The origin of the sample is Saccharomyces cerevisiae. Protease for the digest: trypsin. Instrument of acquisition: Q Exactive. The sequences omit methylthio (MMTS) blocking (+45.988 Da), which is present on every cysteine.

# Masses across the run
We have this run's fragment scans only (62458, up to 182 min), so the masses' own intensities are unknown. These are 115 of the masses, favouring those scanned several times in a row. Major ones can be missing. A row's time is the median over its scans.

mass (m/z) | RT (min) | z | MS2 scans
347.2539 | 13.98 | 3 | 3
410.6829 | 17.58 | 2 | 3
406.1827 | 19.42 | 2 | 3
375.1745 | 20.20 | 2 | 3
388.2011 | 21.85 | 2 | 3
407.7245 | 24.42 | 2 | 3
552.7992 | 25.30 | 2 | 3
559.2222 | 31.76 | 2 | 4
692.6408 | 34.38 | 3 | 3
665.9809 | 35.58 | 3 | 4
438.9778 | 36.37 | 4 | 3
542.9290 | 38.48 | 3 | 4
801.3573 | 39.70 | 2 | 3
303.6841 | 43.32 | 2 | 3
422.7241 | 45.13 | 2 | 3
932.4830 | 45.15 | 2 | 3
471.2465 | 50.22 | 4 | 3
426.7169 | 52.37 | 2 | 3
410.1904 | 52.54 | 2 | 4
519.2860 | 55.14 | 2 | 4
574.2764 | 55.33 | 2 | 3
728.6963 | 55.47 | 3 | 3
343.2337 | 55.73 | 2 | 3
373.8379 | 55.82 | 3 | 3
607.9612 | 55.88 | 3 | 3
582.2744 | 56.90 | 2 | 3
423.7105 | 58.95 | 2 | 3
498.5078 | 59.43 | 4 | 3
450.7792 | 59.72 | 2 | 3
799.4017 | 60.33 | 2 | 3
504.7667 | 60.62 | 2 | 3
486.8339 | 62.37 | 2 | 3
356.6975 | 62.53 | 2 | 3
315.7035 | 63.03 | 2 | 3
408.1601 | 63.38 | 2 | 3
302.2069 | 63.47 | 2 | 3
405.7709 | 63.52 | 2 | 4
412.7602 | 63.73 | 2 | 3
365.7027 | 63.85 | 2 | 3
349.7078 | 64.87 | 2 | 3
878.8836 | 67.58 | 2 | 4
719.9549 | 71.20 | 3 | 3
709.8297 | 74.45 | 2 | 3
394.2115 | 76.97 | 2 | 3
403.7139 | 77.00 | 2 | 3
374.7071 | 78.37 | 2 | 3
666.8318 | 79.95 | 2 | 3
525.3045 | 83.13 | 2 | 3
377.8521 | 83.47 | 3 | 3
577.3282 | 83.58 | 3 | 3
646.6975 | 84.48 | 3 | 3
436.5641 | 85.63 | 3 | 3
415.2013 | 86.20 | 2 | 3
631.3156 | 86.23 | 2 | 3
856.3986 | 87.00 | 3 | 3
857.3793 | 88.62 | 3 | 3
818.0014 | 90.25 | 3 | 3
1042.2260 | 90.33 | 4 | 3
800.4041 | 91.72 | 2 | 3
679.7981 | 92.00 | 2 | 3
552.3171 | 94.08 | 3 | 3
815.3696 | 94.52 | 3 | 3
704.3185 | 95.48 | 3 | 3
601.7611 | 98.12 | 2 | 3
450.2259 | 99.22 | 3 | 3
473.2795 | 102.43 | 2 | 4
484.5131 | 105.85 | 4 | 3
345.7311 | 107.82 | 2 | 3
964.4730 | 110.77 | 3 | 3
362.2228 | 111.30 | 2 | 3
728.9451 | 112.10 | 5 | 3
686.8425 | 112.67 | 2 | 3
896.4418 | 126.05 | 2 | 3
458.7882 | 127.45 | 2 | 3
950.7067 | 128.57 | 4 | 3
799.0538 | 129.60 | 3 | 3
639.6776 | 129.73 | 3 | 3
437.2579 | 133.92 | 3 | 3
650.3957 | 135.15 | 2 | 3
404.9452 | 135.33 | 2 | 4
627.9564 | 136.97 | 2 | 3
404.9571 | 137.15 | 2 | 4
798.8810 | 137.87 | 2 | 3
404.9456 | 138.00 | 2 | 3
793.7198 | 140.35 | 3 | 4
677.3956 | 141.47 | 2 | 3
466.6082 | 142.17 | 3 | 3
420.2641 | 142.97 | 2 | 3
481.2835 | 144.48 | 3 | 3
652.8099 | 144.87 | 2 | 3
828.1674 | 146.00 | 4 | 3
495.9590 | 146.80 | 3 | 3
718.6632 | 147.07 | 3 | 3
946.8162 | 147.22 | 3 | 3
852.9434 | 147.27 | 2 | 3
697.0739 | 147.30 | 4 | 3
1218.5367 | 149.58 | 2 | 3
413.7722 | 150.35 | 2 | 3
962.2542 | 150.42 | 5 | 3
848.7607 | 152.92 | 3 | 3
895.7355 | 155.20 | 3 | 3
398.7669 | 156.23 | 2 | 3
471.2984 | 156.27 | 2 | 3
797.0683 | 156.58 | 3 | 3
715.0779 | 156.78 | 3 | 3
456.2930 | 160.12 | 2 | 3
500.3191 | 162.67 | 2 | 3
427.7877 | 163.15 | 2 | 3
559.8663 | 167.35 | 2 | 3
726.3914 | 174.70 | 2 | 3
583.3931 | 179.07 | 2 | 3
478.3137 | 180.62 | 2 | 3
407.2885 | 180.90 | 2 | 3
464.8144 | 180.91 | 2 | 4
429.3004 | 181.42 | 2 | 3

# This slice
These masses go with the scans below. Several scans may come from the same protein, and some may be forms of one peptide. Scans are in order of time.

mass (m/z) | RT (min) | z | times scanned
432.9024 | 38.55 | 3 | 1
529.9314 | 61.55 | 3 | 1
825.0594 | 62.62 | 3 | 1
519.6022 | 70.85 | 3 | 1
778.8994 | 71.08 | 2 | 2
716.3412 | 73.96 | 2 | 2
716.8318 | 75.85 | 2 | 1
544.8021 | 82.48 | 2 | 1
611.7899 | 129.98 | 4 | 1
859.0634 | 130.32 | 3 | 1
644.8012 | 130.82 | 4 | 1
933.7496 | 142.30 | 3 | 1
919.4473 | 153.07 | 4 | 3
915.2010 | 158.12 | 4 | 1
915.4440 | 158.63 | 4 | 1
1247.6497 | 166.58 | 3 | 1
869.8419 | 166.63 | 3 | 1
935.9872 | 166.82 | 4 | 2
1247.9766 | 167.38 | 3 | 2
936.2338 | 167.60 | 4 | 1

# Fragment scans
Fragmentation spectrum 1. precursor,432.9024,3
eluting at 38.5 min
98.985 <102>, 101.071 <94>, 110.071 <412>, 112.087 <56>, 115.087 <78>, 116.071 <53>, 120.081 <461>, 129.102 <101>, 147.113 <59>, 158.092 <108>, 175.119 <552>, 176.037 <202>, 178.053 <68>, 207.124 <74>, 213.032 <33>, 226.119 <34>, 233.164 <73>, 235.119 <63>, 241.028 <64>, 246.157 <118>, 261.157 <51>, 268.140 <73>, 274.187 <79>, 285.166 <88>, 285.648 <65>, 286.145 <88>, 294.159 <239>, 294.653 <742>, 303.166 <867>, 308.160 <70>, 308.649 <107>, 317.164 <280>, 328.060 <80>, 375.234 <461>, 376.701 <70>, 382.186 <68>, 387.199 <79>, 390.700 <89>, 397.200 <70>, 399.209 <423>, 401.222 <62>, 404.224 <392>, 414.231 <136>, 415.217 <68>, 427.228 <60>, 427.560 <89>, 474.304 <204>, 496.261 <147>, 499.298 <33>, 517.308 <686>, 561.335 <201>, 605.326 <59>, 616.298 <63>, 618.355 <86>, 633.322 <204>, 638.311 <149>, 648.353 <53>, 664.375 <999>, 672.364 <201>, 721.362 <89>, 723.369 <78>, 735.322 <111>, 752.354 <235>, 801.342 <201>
Ions assigned: {"175.119": "y1 +R", "404.224": "y3 +TQ", "517.308": "y4 +L", "664.375": "y5 +F", "401.222": "y6(2+) +H", "285.166": "b2 +QR", "399.209": "b3 +N", "496.261": "b4 +P", "633.322": "b5 +H", "317.164": "b5(2+)", "390.700": "b6(2+) +F", "158.092": "y1-17", "387.199": "y3-17", "499.298": "y4-18", "268.140": "b2-17", "382.186": "b3-17", "616.298": "b5-17", "308.160": "b5-18(2+)", "308.649": "b5-17(2+)", "101.071": "a1", "605.326": "a5", "427.228": "precursor-17(3+)", "207.124": "internal-PH-28", "233.164": "internal-FL-28", "235.119": "internal-PH", "261.157": "internal-FL", "110.071": "Imm-H", "112.087": "Imm-R-17", "120.081": "Imm-F", "427.560": "precursor-17(3+)+i"}
Best candidate: QRNPHFLTQR
Estimated probability: 0.99

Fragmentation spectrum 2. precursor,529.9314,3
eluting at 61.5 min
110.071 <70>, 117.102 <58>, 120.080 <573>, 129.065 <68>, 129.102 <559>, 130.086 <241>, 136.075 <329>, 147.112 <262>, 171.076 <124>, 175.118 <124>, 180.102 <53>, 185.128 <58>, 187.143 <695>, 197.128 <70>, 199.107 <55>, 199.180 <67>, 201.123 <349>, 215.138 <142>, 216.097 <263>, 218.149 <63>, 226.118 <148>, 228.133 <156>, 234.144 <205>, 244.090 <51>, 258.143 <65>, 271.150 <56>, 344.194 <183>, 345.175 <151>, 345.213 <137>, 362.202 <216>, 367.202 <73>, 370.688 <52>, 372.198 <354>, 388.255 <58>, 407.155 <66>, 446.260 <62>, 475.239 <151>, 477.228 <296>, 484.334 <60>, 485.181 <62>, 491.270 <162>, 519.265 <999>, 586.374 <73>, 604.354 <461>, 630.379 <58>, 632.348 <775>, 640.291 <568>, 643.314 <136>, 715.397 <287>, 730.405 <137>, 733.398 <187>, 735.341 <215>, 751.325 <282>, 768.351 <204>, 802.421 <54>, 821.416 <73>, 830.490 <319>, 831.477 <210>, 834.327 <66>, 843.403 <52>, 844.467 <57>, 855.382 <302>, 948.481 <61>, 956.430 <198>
Ions assigned: {"147.112": "y1 +K", "234.144": "y2 +S", "362.202": "y3 +Q", "477.228": "y4 +D", "640.291": "y5 +Y", "768.351": "y6 +Q", "855.382": "y7 +S", "956.430": "y8 +T", "271.150": "b2 +RN", "372.198": "b3 +T", "519.265": "b4 +F", "632.348": "b5 +L", "733.398": "b6 +T", "367.202": "b6(2+)", "948.481": "b8 +SQ", "129.102": "y1-18", "130.086": "y1-17", "344.194": "y3-18", "345.175": "y3-17", "751.325": "y6-17", "802.421": "b7-18", "491.270": "a4", "604.354": "a5", "187.143": "internal-LT-28", "197.128": "internal-LT-18", "215.138": "internal-LT", "216.097": "internal-NT", "244.090": "internal-DQ", "407.155": "internal-QYD", "120.080": "Imm-F", "136.075": "Imm-Y"}
Best candidate: RNTFLTSQYDQSK
Estimated probability: 0.99

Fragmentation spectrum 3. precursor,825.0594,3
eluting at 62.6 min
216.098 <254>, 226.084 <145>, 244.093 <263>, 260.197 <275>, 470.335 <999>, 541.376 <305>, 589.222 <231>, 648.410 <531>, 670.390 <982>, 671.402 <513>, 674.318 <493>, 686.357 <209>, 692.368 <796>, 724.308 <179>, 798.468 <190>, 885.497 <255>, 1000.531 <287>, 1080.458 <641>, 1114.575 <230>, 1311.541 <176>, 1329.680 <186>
Ions assigned: {"260.197": "y2 +LK", "470.335": "y4 +PI", "541.376": "y5 +A", "798.468": "y7 +QE", "885.497": "y8 +S", "1000.531": "y9 +D", "1114.575": "y10 +N", "1329.680": "y12 +NT", "244.093": "b2 +EN", "226.084": "b2-18", "216.098": "a2"}
Best candidate: ENNSNNN[Deamidated]KNINTNDSQEAPILK at M+1
Estimated probability: 0.15
Could also be: ENNSN[Deamidated]NNKNINTNDSQEAPILK at M+1 (0.15); ENN[Deamidated]SNNNKNINTNDSQEAPILK at M+1 (0.15); ENNSNN[Deamidated]NKNINTNDSQEAPILK at M+1 (0.15); none of these (0.40)

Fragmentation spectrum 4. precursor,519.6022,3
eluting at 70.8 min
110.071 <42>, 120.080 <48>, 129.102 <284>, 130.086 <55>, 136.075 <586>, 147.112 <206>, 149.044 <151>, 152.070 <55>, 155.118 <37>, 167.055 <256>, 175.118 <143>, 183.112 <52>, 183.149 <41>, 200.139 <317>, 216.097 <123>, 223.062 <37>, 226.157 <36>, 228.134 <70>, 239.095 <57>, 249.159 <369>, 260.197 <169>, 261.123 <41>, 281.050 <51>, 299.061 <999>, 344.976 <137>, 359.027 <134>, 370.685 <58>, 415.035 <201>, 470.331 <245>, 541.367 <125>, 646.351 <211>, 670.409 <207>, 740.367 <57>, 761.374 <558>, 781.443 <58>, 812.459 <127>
Ions assigned: {"147.112": "y1 +K", "260.197": "y2 +L", "470.331": "y4 +PI", "541.367": "y5 +A", "670.409": "y6 +E", "228.134": "b2 +NI", "129.102": "y1-18", "130.086": "y1-17", "781.443": "y7-17", "200.139": "a2"}
Best candidate: NINTNDSQEAPILK
Estimated probability: 0.90

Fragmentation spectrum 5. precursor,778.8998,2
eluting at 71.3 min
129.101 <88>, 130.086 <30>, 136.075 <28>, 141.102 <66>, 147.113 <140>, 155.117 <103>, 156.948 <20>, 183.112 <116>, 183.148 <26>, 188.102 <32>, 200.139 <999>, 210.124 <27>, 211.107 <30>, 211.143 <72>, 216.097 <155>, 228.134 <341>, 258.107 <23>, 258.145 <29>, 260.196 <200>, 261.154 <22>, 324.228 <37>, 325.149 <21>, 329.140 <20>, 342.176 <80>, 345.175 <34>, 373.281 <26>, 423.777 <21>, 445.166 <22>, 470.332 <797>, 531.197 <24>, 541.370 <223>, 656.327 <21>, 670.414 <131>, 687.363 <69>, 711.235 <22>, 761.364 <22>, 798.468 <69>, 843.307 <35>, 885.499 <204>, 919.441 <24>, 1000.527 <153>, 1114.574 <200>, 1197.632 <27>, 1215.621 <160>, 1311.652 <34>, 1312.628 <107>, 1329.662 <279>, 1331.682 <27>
The same neutral mass as scan 4, in a different charge state and at about the same time. The peaks in common include that scan's b2, y1, y2, y4, y5 and y6.
Ions assigned: {"147.113": "y1 +K", "260.196": "y2 +L", "373.281": "y3 +I", "470.332": "y4 +P", "541.370": "y5 +A", "670.414": "y6 +E", "798.468": "y7 +Q", "885.499": "y8 +S", "1000.527": "y9 +D", "1114.574": "y10 +N", "1215.621": "y11 +T", "1329.662": "y12 +N", "228.134": "b2 +NI", "342.176": "b3 +N", "129.101": "y1-18", "130.086": "y1-17", "1311.652": "y12-18", "1312.628": "y12-17", "656.327": "y12-18(2+)", "210.124": "b2-18", "211.107": "b2-17", "325.149": "b3-17", "200.139": "a2", "183.148": "internal-PI-28", "188.102": "internal-NT-28", "211.143": "internal-PI", "216.097": "internal-NT", "258.107": "internal-QE", "324.228": "internal-PIL", "445.166": "internal-NTND"}
Best candidate: NINTNDSQEAPILK
Estimated probability: 0.99

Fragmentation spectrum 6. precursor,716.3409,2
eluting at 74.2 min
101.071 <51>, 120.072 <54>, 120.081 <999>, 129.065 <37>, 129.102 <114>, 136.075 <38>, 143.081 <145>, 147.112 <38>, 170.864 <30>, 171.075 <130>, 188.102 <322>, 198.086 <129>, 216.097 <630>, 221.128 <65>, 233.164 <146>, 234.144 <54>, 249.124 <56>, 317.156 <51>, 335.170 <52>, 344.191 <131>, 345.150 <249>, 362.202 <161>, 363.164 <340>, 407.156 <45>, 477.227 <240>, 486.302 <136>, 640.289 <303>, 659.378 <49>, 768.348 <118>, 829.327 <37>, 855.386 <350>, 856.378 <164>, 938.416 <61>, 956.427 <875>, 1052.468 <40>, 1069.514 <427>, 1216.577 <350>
Against scan 2, the neutral mass is about 156.11 Da lighter. The peaks in common include scan 2's y1, y2, y3, y4, y5, y6, y7 and y8. Moved by the same mass: scan 2's b3 to 216.097 (b2 here), b4 to 363.164 (b3 here).
Ions assigned: {"147.112": "y1 +K", "234.144": "y2 +S", "362.202": "y3 +Q", "477.227": "y4 +D", "640.289": "y5 +Y", "768.348": "y6 +Q", "855.386": "y7 +S", "956.427": "y8 +T", "1069.514": "y9 +L", "1216.577": "y10 +F", "216.097": "b2 +NT", "363.164": "b3 +F", "129.102": "y1-18", "344.191": "y3-18", "198.086": "b2-18", "938.416": "b8-17", "1052.468": "b9-18", "188.102": "a2", "335.170": "a3", "221.128": "internal-TF-28", "249.124": "internal-TF", "407.156": "internal-QYD", "101.071": "Imm-Q", "120.081": "Imm-F", "136.075": "Imm-Y"}
Best candidate: NTFLTSQYDQSK
Estimated probability: 0.99

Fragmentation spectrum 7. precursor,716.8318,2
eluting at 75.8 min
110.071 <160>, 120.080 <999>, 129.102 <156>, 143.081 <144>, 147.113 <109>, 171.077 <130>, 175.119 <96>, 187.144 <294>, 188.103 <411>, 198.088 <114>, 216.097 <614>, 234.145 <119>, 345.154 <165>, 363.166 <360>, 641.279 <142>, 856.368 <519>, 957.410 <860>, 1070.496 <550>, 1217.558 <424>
Relative to scan 6, the neutral mass is about 0.98 Da heavier. The peaks in common include that scan's b2, b3, y1 and y2. Shifted by that mass: scan 6's y5 to 641.279, y7 to 856.368, y8 to 957.410, y10 to 1217.558.
Ions assigned: {"147.113": "y1 +K", "234.145": "y2 +S", "641.279": "y5 +YDQ[Deamidated]", "856.368": "y7 +SQ", "957.410": "y8 +T", "1217.558": "y10 +FL", "216.097": "b2 +NT", "363.166": "b3 +F", "1070.496": "b9", "129.102": "y1-18", "198.088": "b2-18", "345.154": "b3-18", "188.103": "a2", "120.080": "Imm-F"}
Best candidate: NTFLTSQYDQ[Deamidated]SK
Estimated probability: 0.95

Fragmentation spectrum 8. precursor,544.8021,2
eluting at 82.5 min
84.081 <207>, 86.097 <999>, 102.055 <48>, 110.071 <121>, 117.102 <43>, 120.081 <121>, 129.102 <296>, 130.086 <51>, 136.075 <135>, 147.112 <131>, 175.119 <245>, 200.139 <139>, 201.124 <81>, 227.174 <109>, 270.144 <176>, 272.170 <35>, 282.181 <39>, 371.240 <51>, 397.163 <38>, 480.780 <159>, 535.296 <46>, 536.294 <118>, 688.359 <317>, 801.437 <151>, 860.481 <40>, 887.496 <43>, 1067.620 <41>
Ions assigned: {"175.119": "y1 +R", "272.170": "y2 +P", "371.240": "y3 +V", "688.359": "y6 +STE", "801.437": "y7 +L", "270.144": "b3-18", "201.124": "internal-SL", "227.174": "internal-LL", "86.097": "Imm-L/I", "102.055": "Imm-E"}
Best candidate: SSLLSTEVPR
Estimated probability: 0.99

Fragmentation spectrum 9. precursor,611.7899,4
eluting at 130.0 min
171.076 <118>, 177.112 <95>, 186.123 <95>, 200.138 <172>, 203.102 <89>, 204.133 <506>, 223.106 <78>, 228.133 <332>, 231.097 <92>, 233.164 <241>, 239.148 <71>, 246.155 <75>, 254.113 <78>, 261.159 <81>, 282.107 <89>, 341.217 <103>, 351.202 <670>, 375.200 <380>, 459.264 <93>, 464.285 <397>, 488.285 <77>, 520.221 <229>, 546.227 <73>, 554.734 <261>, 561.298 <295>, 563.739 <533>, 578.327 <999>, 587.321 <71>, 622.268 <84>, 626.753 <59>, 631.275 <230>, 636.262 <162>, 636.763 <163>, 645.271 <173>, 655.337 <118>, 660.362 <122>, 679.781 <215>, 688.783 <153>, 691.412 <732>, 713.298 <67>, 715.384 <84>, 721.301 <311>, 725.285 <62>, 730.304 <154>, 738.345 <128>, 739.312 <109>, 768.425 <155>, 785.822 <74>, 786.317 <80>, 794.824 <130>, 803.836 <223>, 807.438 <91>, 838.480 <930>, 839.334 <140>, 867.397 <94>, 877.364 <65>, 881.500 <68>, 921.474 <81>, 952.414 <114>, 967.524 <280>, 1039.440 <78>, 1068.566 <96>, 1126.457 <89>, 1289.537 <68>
Ions assigned: {"204.133": "y2 +GK", "351.202": "y3 +F", "464.285": "y4 +L", "578.327": "y5 +N", "691.412": "y6 +I", "838.480": "y7 +F", "967.524": "y8 +E", "1068.566": "y9 +T", "738.345": "b6", "867.397": "b7 +E", "1039.440": "b9 +GD", "520.221": "b9(2+)", "563.739": "b10(2+) +S", "1289.537": "b11 +Y", "645.271": "b11(2+)", "688.783": "b12(2+) +S", "739.312": "b13(2+) +T", "803.836": "b14(2+) +E", "877.364": "b15(2+) +F", "186.123": "y2-18", "561.298": "y5-17", "239.148": "b2-18", "554.734": "b10-18(2+)", "636.262": "b11-18(2+)", "636.763": "b11-17(2+)", "679.781": "b12-18(2+)", "730.304": "b13-18(2+)", "794.824": "b14-18(2+)", "200.138": "internal-IN-28", "203.102": "internal-TE-28", "228.133": "internal-IN", "231.097": "internal-TE", "233.164": "internal-FI-28", "261.159": "internal-FI", "341.217": "internal-INL", "375.200": "internal-FIN", "488.285": "internal-FINL"}
Best candidate: KQEQSHEGDSYSTEFINLFGK
Estimated probability: 0.99

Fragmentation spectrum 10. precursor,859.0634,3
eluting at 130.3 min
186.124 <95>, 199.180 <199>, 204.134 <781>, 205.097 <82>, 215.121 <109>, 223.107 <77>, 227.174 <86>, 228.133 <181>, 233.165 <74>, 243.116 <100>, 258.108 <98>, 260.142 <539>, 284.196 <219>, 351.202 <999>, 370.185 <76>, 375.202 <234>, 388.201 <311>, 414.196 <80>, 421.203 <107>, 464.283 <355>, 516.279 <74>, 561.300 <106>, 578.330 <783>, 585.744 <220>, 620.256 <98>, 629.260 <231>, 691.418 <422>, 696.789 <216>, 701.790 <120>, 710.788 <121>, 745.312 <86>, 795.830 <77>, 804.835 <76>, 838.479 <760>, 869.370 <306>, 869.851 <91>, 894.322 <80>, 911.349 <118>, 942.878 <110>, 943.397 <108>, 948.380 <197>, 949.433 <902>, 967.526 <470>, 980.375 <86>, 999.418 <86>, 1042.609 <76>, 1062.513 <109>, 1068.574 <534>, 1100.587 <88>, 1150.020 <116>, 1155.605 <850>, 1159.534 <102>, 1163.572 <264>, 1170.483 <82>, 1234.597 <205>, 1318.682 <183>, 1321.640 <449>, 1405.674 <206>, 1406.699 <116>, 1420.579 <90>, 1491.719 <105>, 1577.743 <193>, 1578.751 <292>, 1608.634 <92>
Compared with scan 9, this peptide measures about 131.04 Da heavier. The peaks in common include scan 9's y2, y3, y4, y5, y6, y7, y8 and y9. Moved by the same mass, divided by the ion's charge: that scan's b9 to 1170.483 (b10 here), b9(2+) to 585.744 (b10(2+) here), b10(2+) to 629.260 (b11(2+) here), b11 to 1420.579 (b12 here), b11(2+) to 710.788 (b12(2+) here).
Ions assigned: {"204.134": "y2 +GK", "351.202": "y3 +F", "464.283": "y4 +L", "578.330": "y5 +N", "691.418": "y6 +I", "838.479": "y7 +F", "967.526": "y8 +E", "1068.574": "y9 +T", "1155.605": "y10 +S", "1318.682": "y11 +Y", "1405.674": "y12 +S", "1577.743": "y14 +GD", "260.142": "b2 +MK", "388.201": "b3 +Q", "1170.483": "b10", "585.744": "b10(2+)", "629.260": "b11(2+) +S", "1420.579": "b12 +Y", "710.788": "b12(2+)", "1608.634": "b14 +ST", "804.835": "b14(2+)", "869.370": "b15(2+) +E", "942.878": "b16(2+) +F", "999.418": "b17(2+) +I", "186.124": "y2-18", "561.300": "y5-17", "1150.020": "y20-17(2+)", "243.116": "b2-17", "370.185": "b3-18", "620.256": "b11-18(2+)", "701.790": "b12-18(2+)", "745.312": "b13-18(2+)", "795.830": "b14-18(2+)", "205.097": "internal-FG", "228.133": "internal-IN", "258.108": "internal-QE", "375.202": "internal-FIN", "1578.751": "y14+i"}
Best candidate: MKQEQSHEGDSYSTEFINLFGK
Estimated probability: 0.99

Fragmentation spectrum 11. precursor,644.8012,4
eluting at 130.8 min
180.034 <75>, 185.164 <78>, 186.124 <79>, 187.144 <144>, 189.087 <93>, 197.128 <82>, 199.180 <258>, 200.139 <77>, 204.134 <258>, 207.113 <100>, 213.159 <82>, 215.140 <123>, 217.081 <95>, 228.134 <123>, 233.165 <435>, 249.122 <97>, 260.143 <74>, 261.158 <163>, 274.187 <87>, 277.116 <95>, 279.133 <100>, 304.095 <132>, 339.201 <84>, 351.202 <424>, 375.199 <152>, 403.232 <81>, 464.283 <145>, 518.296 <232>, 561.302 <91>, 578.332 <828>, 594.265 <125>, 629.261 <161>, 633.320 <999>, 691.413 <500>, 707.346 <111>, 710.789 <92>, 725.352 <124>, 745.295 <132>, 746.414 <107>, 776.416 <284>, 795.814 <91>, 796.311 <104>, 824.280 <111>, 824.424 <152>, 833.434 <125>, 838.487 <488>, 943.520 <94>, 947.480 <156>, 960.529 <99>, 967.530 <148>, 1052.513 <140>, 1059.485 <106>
Ions assigned: {"204.134": "y2 +GK", "351.202": "y3 +F", "464.283": "y4 +L", "578.332": "y5 +N", "691.413": "y6 +I", "838.487": "y7 +F", "967.530": "y8 +E", "260.143": "b2 +MK", "629.261": "b11(2+)", "710.789": "b12(2+) +Y", "186.124": "y2-18", "561.302": "y5-17", "745.295": "b13-18(2+)", "795.814": "b14-18(2+)", "796.311": "b14-17(2+)", "375.199": "internal-FIN"}
Best candidate: MKQEQSHEGDSYSTEFINLFGK at M+1
Estimated probability: 0.90

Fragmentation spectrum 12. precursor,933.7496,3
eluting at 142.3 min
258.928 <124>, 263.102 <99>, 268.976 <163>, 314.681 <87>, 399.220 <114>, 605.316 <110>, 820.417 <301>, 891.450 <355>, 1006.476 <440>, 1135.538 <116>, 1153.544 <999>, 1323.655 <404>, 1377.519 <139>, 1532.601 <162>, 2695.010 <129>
Ions assigned: {"605.316": "y5", "820.417": "y7 +TN", "891.450": "y8 +A", "1006.476": "y9 +D", "1153.544": "y10 +F", "1323.655": "y12 +GI", "1532.601": "b13", "1135.538": "y10-18", "263.102": "internal-FD"}
Best candidate: LFHEINNDECDVGIFDATNSTIER at M+1
Estimated probability: 0.70
Could also be: LFHEINN[Deamidated]DECDVGIFDATNSTIER (0.10); LFHEIN[Deamidated]NDECDVGIFDATNSTIER (0.10)
Deamidation and a 13C precursor both add about 1 Da.

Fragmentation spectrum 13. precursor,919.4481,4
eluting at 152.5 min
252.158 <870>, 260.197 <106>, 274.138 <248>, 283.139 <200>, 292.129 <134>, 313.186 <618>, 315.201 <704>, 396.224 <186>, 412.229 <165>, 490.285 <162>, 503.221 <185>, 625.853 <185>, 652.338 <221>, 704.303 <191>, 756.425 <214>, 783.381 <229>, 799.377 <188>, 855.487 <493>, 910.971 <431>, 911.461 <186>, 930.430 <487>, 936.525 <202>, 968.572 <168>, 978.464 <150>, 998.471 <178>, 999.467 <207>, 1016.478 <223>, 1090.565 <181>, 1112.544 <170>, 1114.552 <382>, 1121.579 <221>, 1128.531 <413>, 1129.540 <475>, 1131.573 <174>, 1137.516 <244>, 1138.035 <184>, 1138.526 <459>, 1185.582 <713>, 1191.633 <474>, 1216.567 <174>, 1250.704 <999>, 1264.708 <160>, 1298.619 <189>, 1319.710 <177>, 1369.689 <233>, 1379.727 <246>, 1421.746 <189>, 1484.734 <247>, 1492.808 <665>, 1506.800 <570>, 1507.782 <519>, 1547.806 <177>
Ions assigned: {"412.229": "y3 +HQK", "783.381": "y6 +AYH", "930.430": "y7 +M[Oxidation]", "1114.552": "y9 +AI", "1185.582": "y10 +A", "1369.689": "y12 +AI", "1484.734": "y13 +D", "1137.516": "y20(2+)", "1216.567": "y22(2+) +SA", "313.186": "b3 +VNV", "652.338": "b7", "1016.478": "b10 +YNS", "1121.579": "y10-64", "1128.531": "y20-18(2+)", "998.471": "b10-18", "999.467": "b10-17", "1112.544": "b11-17", "292.129": "internal-GAY", "503.221": "internal-PNGAY"}
Best candidate: VNVPNGAYNSLISAGFDNDQIDAIAAIM[Oxidation]AYHHQK at M+1
Estimated probability: 0.80
Could also be: VNVPNGAYNSLISAGFDN[Deamidated]DQIDAIAAIM[Oxidation]AYHHQK (0.05); none of these (0.15)
Deamidation and a 13C precursor both add about 1 Da.

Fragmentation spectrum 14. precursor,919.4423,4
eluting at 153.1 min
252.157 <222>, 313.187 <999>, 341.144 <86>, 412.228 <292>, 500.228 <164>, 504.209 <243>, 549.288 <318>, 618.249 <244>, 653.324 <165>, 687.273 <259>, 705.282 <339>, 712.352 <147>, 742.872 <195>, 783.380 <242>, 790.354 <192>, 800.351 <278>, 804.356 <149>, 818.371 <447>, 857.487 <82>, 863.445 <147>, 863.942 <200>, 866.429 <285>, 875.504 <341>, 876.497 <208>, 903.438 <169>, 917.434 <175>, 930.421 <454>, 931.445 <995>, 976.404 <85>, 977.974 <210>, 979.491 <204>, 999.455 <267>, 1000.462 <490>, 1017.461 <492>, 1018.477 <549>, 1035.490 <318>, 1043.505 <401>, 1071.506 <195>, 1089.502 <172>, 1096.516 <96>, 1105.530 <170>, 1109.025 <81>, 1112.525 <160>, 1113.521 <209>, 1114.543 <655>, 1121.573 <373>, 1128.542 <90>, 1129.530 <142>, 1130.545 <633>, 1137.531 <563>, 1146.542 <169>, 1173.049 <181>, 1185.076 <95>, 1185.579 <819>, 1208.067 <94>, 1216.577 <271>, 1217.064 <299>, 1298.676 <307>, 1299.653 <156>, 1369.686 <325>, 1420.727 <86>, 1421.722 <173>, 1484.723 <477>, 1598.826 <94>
Ions assigned: {"412.228": "y3 +HQK", "549.288": "y4 +H", "712.352": "y5 +Y", "783.380": "y6 +A", "1043.505": "y8 +IM[Oxidation]", "1114.543": "y9 +A", "1185.579": "y10 +A", "1298.676": "y11 +I", "1369.686": "y12 +A", "1484.723": "y13 +D", "742.872": "y13(2+)", "863.445": "y15(2+) +QI", "977.974": "y17(2+) +ND", "1035.490": "y18(2+) +D", "1109.025": "y19(2+) +F", "1137.531": "y20(2+) +G", "1173.049": "y21(2+) +A", "1216.577": "y22(2+) +S", "313.187": "b3 +VNV", "653.324": "b7", "930.421": "b9 +YN", "1017.461": "b10 +S", "1130.545": "b11 +L", "866.429": "y7-64", "1420.727": "y13-64", "1105.530": "y20-64(2+)", "1128.542": "y20-18(2+)", "1208.067": "y22-17(2+)", "999.455": "b10-18", "1112.525": "b11-18", "1113.521": "b11-17", "903.438": "precursor-64(4+)", "341.144": "internal-PN[Deamidated]GA", "504.209": "internal-PN[Deamidated]GAY", "618.249": "internal-PN[Deamidated]GAYN", "863.942": "y15(2+)+i"}
Best candidate: VNVPN[Deamidated]GAYNSLISAGFDNDQIDAIAAIM[Oxidation]AYHHQK
Estimated probability: 0.95

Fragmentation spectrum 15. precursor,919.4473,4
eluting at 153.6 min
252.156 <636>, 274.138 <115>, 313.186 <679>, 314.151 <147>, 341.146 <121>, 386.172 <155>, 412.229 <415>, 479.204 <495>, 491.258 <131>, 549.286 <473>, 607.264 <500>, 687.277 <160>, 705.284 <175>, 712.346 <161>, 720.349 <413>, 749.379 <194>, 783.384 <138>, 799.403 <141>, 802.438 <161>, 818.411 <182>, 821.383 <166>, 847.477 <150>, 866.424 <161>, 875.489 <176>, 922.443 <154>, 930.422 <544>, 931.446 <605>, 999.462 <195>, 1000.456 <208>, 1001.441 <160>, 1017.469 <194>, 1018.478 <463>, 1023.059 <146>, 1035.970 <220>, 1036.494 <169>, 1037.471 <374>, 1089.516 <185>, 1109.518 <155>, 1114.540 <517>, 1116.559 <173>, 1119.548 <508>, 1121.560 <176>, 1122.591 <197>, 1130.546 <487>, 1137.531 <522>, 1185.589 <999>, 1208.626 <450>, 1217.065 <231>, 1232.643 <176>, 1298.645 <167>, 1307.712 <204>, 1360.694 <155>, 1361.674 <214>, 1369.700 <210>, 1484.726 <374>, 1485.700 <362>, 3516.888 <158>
The same precursor as scan 14. The peaks in common include that scan's y4, y5, y6, y9, y10, y12, y13 and y20(2+).
Ions assigned: {"412.229": "y3 +HQK", "549.286": "y4 +H", "712.346": "y5 +Y", "783.384": "y6 +A", "1114.540": "y9 +AIM[Oxidation]", "1185.589": "y10 +A", "1298.645": "y11 +I", "1369.700": "y12 +A", "1484.726": "y13 +D", "799.403": "y14(2+) +I", "1137.531": "y20(2+)", "313.186": "b3 +VNV", "930.422": "b9", "1017.469": "b10 +S", "1130.546": "b11 +L", "866.424": "y7-64", "999.462": "b10-18", "341.146": "internal-PN[Deamidated]GA"}
Best candidate: VNVPN[Deamidated]GAYNSLISAGFDNDQIDAIAAIM[Oxidation]AYHHQK
Estimated probability: 0.75
Could also be: VNVPNGAYN[Deamidated]SLISAGFDNDQIDAIAAIM[Oxidation]AYHHQK (0.10); none of these (0.15)
Same sequence; the site is what is uncertain.

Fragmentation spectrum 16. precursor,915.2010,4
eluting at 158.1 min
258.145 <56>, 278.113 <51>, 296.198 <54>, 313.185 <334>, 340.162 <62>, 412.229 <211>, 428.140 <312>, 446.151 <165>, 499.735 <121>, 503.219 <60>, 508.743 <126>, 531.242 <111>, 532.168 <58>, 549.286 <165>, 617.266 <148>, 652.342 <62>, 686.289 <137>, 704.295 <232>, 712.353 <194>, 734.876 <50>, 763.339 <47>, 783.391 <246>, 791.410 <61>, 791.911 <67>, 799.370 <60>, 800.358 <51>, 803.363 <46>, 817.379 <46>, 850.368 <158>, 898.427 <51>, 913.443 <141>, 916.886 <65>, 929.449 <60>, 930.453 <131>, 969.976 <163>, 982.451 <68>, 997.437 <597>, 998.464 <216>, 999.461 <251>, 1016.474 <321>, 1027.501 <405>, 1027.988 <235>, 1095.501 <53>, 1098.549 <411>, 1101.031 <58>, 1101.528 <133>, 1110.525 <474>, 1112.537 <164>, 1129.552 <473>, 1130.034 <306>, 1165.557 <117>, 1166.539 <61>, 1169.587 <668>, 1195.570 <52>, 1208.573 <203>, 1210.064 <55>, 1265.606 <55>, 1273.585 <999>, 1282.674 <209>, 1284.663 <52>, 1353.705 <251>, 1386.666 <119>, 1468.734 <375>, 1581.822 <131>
Relative to scan 14, this peptide measures about 16.97 Da lighter. The peaks in common include scan 14's b3, y3, y4, y5 and y6.
Ions assigned: {"412.229": "y3 +HQK", "549.286": "y4 +H", "712.353": "y5 +Y", "783.391": "y6 +A", "1027.501": "y8 +IM", "1098.549": "y9 +A", "1169.587": "y10 +A", "1282.674": "y11 +I", "1353.705": "y12 +A", "1468.734": "y13 +D", "734.876": "y13(2+)", "1581.822": "y14 +I", "791.410": "y14(2+)", "969.976": "y17(2+) +NDQ", "1101.031": "y19(2+) +FD", "1208.573": "y22(2+) +SAG", "313.185": "b3 +VNV", "652.342": "b7", "929.449": "b9 +YN", "1016.474": "b10 +S", "1129.552": "b11 +L", "258.145": "y2-17", "998.464": "b10-18", "999.461": "b10-17", "1112.537": "b11-17", "278.113": "internal-YN", "340.162": "internal-PNGA", "617.266": "internal-PNGAYN", "791.911": "y14(2+)+i", "1101.528": "y19(2+)+i"}
Best candidate: VNVPNGAYNSLISAGFDNDQIDAIAAIMAYHHQK
Estimated probability: 0.99

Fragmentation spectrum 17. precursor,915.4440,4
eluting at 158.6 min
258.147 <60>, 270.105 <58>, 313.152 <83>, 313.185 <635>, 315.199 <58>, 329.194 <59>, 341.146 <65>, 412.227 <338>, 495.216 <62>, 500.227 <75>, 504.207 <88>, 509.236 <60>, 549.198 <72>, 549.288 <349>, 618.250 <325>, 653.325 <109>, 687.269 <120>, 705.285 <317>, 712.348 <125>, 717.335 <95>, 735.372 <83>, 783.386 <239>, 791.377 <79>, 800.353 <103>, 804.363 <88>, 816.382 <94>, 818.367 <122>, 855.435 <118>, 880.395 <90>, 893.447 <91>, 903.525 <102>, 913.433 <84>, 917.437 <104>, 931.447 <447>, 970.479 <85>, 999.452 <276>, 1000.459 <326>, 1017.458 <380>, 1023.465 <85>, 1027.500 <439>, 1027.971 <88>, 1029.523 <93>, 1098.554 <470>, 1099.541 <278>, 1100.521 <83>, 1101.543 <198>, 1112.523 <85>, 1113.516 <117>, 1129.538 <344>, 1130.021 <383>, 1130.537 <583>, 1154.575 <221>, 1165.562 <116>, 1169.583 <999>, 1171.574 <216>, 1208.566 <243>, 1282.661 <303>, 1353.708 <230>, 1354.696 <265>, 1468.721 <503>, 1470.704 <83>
Relative to scan 16, the neutral mass is about 0.97 Da heavier. Shared peaks include that scan's y6, y8, y9, y10, y11, y12, y13 and y22(2+). Moved by the same mass: that scan's b7 to 653.325, b10 to 1017.458, b11 to 1130.537.
Ions assigned: {"412.227": "y3 +HQK", "549.288": "y4 +H", "712.348": "y5 +Y", "783.386": "y6 +A", "1027.500": "y8 +IM", "1098.554": "y9 +A", "1169.583": "y10 +A", "1282.661": "y11 +I", "1353.708": "y12 +A", "1468.721": "y13 +D", "855.435": "y15(2+) +QI", "1129.538": "y20(2+)", "1208.566": "y22(2+) +SA", "313.185": "b3 +VNV", "653.325": "b7", "816.382": "b8 +Y", "1017.458": "b10 +NS", "1130.537": "b11 +L", "1171.574": "b33(3+)", "258.147": "y2-17", "999.452": "b10-18", "1112.523": "b11-18", "1113.516": "b11-17", "270.105": "internal-PN[Deamidated]G", "341.146": "internal-PN[Deamidated]GA", "504.207": "internal-PN[Deamidated]GAY", "618.250": "internal-PN[Deamidated]GAYN", "1000.459": "b10-18+i"}
Best candidate: VNVPN[Deamidated]GAYNSLISAGFDNDQIDAIAAIMAYHHQK
Estimated probability: 0.90

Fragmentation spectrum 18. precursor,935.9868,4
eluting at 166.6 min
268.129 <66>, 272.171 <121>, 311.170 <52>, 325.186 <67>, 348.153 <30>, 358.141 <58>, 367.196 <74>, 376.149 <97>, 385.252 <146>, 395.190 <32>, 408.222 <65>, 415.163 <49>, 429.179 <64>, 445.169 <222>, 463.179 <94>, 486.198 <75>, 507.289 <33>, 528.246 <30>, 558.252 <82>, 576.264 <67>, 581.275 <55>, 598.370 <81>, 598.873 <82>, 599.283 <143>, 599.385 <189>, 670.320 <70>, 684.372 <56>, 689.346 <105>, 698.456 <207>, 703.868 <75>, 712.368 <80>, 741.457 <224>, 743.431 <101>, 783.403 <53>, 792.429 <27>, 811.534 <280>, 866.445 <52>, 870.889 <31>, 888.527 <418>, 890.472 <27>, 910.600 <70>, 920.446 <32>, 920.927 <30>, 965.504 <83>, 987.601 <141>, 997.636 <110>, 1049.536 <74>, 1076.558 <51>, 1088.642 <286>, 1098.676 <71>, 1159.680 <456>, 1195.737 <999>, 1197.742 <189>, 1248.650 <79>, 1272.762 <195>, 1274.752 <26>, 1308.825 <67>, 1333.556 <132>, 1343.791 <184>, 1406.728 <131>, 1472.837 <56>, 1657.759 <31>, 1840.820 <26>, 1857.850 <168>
Ions assigned: {"272.171": "y2 +PR", "385.252": "y3 +L", "599.385": "y5 +TL", "698.456": "y6 +V", "811.534": "y7 +L", "910.600": "y8 +V", "997.636": "y9 +S", "1098.676": "y10 +T", "1195.737": "y11 +P", "598.370": "y11(2+)", "1308.825": "y12 +I", "1333.556": "b13", "1657.759": "b16 +PNI", "1857.850": "b18 +TV", "870.889": "b17-18(2+)", "1840.820": "b18-17", "920.927": "b18-17(2+)", "325.186": "internal-PNI", "376.149": "internal-PDY", "463.179": "internal-PDYS", "576.264": "internal-PDYSI", "689.346": "internal-PDYSII", "598.873": "y11(2+)+i"}
Best candidate: VDSNSDNNSSNKAPNITVPDYSIIPTSVLVTLLPR
Estimated probability: 0.90

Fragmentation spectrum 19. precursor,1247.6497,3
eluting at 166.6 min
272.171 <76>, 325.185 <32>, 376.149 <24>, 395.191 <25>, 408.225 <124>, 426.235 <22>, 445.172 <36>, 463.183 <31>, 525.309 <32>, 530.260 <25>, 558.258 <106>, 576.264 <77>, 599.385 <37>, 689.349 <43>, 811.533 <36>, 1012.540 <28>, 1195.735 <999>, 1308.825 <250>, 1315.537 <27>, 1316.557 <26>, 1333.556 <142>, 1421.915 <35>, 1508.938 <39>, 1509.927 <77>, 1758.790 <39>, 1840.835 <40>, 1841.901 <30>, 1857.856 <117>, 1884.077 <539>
Same neutral mass as scan 18, at another charge and at about the same time. Shared peaks include that scan's b13, b18, y2, y5, y7, y11 and y12.
Ions assigned: {"272.171": "y2 +PR", "599.385": "y5 +TLL", "811.533": "y7 +LV", "1195.735": "y11", "1308.825": "y12 +I", "1421.915": "y13 +I", "1508.938": "y14 +S", "1884.077": "y17 +PDY", "1333.556": "b13", "1758.790": "b17", "1857.856": "b18 +V", "1315.537": "b13-18", "1840.835": "b18-17", "325.185": "internal-PNI", "376.149": "internal-PDY", "426.235": "internal-PNIT", "463.183": "internal-PDYS", "576.264": "internal-PDYSI", "689.349": "internal-PDYSII"}
Best candidate: VDSNSDNNSSNKAPNITVPDYSIIPTSVLVTLLPR
Estimated probability: 0.90

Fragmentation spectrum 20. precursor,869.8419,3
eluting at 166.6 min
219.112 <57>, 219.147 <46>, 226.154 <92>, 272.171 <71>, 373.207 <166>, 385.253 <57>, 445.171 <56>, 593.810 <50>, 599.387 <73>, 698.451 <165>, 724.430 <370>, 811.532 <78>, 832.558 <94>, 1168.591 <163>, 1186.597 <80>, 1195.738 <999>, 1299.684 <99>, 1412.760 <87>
Against scan 18, this peptide measures about 1133.41 Da lighter. Recurring here: that scan's y2, y3, y5, y6, y7 and y11. Moved by the same mass: that scan's b18 to 724.430 (b7 here).
Ions assigned: {"272.171": "y2 +PR", "385.253": "y3 +L", "599.387": "y5 +TL", "698.451": "y6 +V", "811.532": "y7 +L", "1195.738": "y11", "724.430": "b7", "1186.597": "b11", "593.810": "b11(2+)", "1299.684": "b12 +I", "1412.760": "b13 +I", "1168.591": "b11-18"}
Best candidate: KAPNITVPDYSIIPTSVLVTLLPR
Estimated probability: 0.90

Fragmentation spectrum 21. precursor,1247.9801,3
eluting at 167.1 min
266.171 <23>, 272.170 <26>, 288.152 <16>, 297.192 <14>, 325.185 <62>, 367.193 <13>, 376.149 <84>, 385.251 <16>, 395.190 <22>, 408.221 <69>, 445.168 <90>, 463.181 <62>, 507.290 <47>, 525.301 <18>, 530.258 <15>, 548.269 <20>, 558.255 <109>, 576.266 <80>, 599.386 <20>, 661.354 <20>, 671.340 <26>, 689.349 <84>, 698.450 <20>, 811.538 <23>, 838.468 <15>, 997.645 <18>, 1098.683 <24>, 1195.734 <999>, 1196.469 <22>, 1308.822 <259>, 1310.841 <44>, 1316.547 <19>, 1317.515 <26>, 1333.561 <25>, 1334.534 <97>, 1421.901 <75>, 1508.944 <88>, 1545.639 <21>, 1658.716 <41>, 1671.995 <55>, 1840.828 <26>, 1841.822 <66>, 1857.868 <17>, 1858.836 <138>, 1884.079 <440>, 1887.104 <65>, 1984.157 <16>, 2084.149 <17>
Ions assigned: {"272.170": "y2 +PR", "385.251": "y3 +L", "599.386": "y5 +TL", "698.450": "y6 +V", "811.538": "y7 +L", "997.645": "y9 +SV", "1098.683": "y10 +T", "1195.734": "y11 +P", "1308.822": "y12 +I", "1421.901": "y13 +I", "1508.944": "y14 +S", "1671.995": "y15 +Y", "1884.079": "y17 +PD", "1334.534": "b13", "1545.639": "b15 +PN", "1658.716": "b16 +I", "1858.836": "b18 +TV", "1316.547": "b13-18", "1317.515": "b13-17", "1840.828": "b18-18", "1841.822": "b18-17", "288.152": "internal-TSV", "297.192": "internal-KAP", "325.185": "internal-PNI", "376.149": "internal-PDY", "463.181": "internal-PDYS", "525.301": "internal-PNITV", "576.266": "internal-PDYSI", "689.349": "internal-PDYSII"}
Best candidate: VDSNSDN[Deamidated]NSSNKAPNITVPDYSIIPTSVLVTLLPR
Estimated probability: 0.20
Could also be: VDSNSDNNSSN[Deamidated]KAPNITVPDYSIIPTSVLVTLLPR (0.20); VDSNSDNN[Deamidated]SSNKAPNITVPDYSIIPTSVLVTLLPR (0.20); VDSN[Deamidated]SDNNSSNKAPNITVPDYSIIPTSVLVTLLPR (0.20); none of these (0.20)
Same sequence; the site is what is uncertain.

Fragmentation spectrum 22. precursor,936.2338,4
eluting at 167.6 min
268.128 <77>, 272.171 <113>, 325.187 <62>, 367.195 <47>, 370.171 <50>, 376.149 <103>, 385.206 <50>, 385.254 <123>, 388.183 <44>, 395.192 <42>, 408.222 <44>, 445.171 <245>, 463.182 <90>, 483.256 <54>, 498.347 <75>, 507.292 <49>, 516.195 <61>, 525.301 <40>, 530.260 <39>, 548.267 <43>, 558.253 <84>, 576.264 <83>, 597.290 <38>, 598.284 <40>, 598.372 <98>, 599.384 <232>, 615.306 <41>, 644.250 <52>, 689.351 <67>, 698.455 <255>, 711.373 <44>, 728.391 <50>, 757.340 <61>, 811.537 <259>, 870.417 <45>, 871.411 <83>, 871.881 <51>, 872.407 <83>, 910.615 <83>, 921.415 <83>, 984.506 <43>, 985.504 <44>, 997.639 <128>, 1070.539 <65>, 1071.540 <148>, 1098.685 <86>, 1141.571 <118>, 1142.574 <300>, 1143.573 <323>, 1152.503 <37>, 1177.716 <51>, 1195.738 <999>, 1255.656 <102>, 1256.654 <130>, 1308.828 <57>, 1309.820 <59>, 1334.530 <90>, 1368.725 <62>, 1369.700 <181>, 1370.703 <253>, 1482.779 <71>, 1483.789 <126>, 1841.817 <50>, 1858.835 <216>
Ions assigned: {"272.171": "y2 +PR", "385.254": "y3 +L", "599.384": "y5 +TL", "698.455": "y6 +V", "811.537": "y7 +L", "910.615": "y8 +V", "997.639": "y9 +S", "1098.685": "y10 +T", "1195.738": "y11 +P", "598.372": "y11(2+)", "1308.828": "y12 +I", "1334.530": "b13", "1858.835": "b18", "871.881": "b17-17(2+)", "1841.817": "b18-17", "921.415": "b18-17(2+)", "1152.503": "b22-17(2+)", "325.187": "internal-PNI", "376.149": "internal-PDY", "385.206": "internal-PTSV", "463.182": "internal-PDYS", "525.301": "internal-PNITV", "576.264": "internal-PDYSI", "689.351": "internal-PDYSII"}
Best candidate: VDSNSDN[Deamidated]NSSNKAPNITVPDYSIIPTSVLVTLLPR
Estimated probability: 0.20
Could also be: VDSNSDNN[Deamidated]SSNKAPNITVPDYSIIPTSVLVTLLPR (0.20); VDSN[Deamidated]SDNNSSNKAPNITVPDYSIIPTSVLVTLLPR (0.20); VDSNSDNNSSN[Deamidated]KAPNITVPDYSIIPTSVLVTLLPR (0.20); none of these (0.20)
Same sequence; the site is what is uncertain.

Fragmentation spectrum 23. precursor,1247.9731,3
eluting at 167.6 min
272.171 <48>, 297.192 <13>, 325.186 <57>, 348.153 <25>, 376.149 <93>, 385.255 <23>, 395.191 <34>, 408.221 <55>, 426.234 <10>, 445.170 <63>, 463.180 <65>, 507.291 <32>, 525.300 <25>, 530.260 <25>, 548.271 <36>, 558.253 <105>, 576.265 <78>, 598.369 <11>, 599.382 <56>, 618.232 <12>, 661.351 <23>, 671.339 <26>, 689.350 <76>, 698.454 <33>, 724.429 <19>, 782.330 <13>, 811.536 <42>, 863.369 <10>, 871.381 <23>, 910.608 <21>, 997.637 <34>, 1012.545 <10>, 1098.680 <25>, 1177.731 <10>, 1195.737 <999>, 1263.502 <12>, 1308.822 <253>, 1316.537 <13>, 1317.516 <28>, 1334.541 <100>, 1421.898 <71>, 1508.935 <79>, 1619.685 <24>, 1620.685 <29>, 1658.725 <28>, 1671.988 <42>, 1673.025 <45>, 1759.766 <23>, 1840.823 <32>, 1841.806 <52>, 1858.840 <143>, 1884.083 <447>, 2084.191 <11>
Ions assigned: {"272.171": "y2 +PR", "385.255": "y3 +L", "599.382": "y5 +TL", "698.454": "y6 +V", "811.536": "y7 +L", "910.608": "y8 +V", "997.637": "y9 +S", "1098.680": "y10 +T", "1195.737": "y11 +P", "598.369": "y11(2+)", "1308.822": "y12 +I", "1421.898": "y13 +I", "1508.935": "y14 +S", "1671.988": "y15 +Y", "1884.083": "y17 +PD", "2084.191": "y19 +TV", "618.232": "b6", "1263.502": "b12", "1334.541": "b13 +A", "1658.725": "b16 +PNI", "1759.766": "b17 +T", "1858.840": "b18 +V", "1177.731": "y11-18", "1316.537": "b13-18", "1317.516": "b13-17", "871.381": "b17-18(2+)", "1840.823": "b18-18", "1841.806": "b18-17", "297.192": "internal-KAP", "325.186": "internal-PNI", "376.149": "internal-PDY", "426.234": "internal-PNIT", "463.180": "internal-PDYS", "525.300": "internal-PNITV", "576.265": "internal-PDYSI", "689.350": "internal-PDYSII"}
Best candidate: VDSNSDN[Deamidated]NSSNKAPNITVPDYSIIPTSVLVTLLPR
Estimated probability: 0.30
Could also be: VDSNSDNN[Deamidated]SSNKAPNITVPDYSIIPTSVLVTLLPR (0.30); VDSNSDNNSSN[Deamidated]KAPNITVPDYSIIPTSVLVTLLPR (0.30)
Same sequence; the site is what is uncertain.

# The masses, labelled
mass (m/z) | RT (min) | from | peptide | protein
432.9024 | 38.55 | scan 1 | QRNPHFLTQR | MET4
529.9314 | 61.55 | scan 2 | RNTFLTSQYDQSK | MET4
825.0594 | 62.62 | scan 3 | ENNSNNN[Deamidated]KNINTNDSQEAPILK at M+1 (only a guess) | MET4, if the peptide is right
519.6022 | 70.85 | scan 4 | NINTNDSQEAPILK | MET4
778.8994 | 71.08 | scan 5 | NINTNDSQEAPILK | MET4
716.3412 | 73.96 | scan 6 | NTFLTSQYDQSK | MET4
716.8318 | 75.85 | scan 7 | NTFLTSQYDQ[Deamidated]SK | MET4
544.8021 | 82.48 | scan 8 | SSLLSTEVPR | PFK27
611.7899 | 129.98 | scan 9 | KQEQSHEGDSYSTEFINLFGK | MET4
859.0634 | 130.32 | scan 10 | MKQEQSHEGDSYSTEFINLFGK | MET4
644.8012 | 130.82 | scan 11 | MKQEQSHEGDSYSTEFINLFGK at M+1 | MET4
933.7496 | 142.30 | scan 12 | LFHEINNDECDVGIFDATNSTIER at M+1 (uncertain) | PFK27
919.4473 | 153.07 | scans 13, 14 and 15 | VNVPN[Deamidated]GAYNSLISAGFDNDQIDAIAAIM[Oxidation]AYHHQK | MET4
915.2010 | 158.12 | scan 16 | VNVPNGAYNSLISAGFDNDQIDAIAAIMAYHHQK | MET4
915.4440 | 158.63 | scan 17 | VNVPN[Deamidated]GAYNSLISAGFDNDQIDAIAAIMAYHHQK | MET4
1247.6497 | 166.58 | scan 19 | VDSNSDNNSSNKAPNITVPDYSIIPTSVLVTLLPR | MET4
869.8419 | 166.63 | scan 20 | KAPNITVPDYSIIPTSVLVTLLPR | MET4
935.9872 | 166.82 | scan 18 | VDSNSDNNSSNKAPNITVPDYSIIPTSVLVTLLPR | MET4
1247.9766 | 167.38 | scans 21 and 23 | VDSNSDN[Deamidated]NSSNKAPNITVPDYSIIPTSVLVTLLPR (site uncertain) | MET4
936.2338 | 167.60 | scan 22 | VDSNSDN[Deamidated]NSSNKAPNITVPDYSIIPTSVLVTLLPR (only a guess) | MET4, if the peptide is right

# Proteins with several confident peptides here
- Scans 1, 2, 4, 5, 6, 7, 9, 10, 11, 13, 14, 15, 16, 17, 18, 19, 20, 21 and 23: 9 peptides of Transcriptional activator of sulfur metabolism MET4 (MET4, P32389). These scans cover residues 1-22, 194-216, 330-398 and 410-423 of its 672 residues. Scans 3 and 22 may belong here too.
- Scans 8 and 12: 2 peptides of 6-phosphofructo-2-kinase 2 (PFK27, Q12471). These scans cover residues 56-65 and 182-205 of its 397 residues.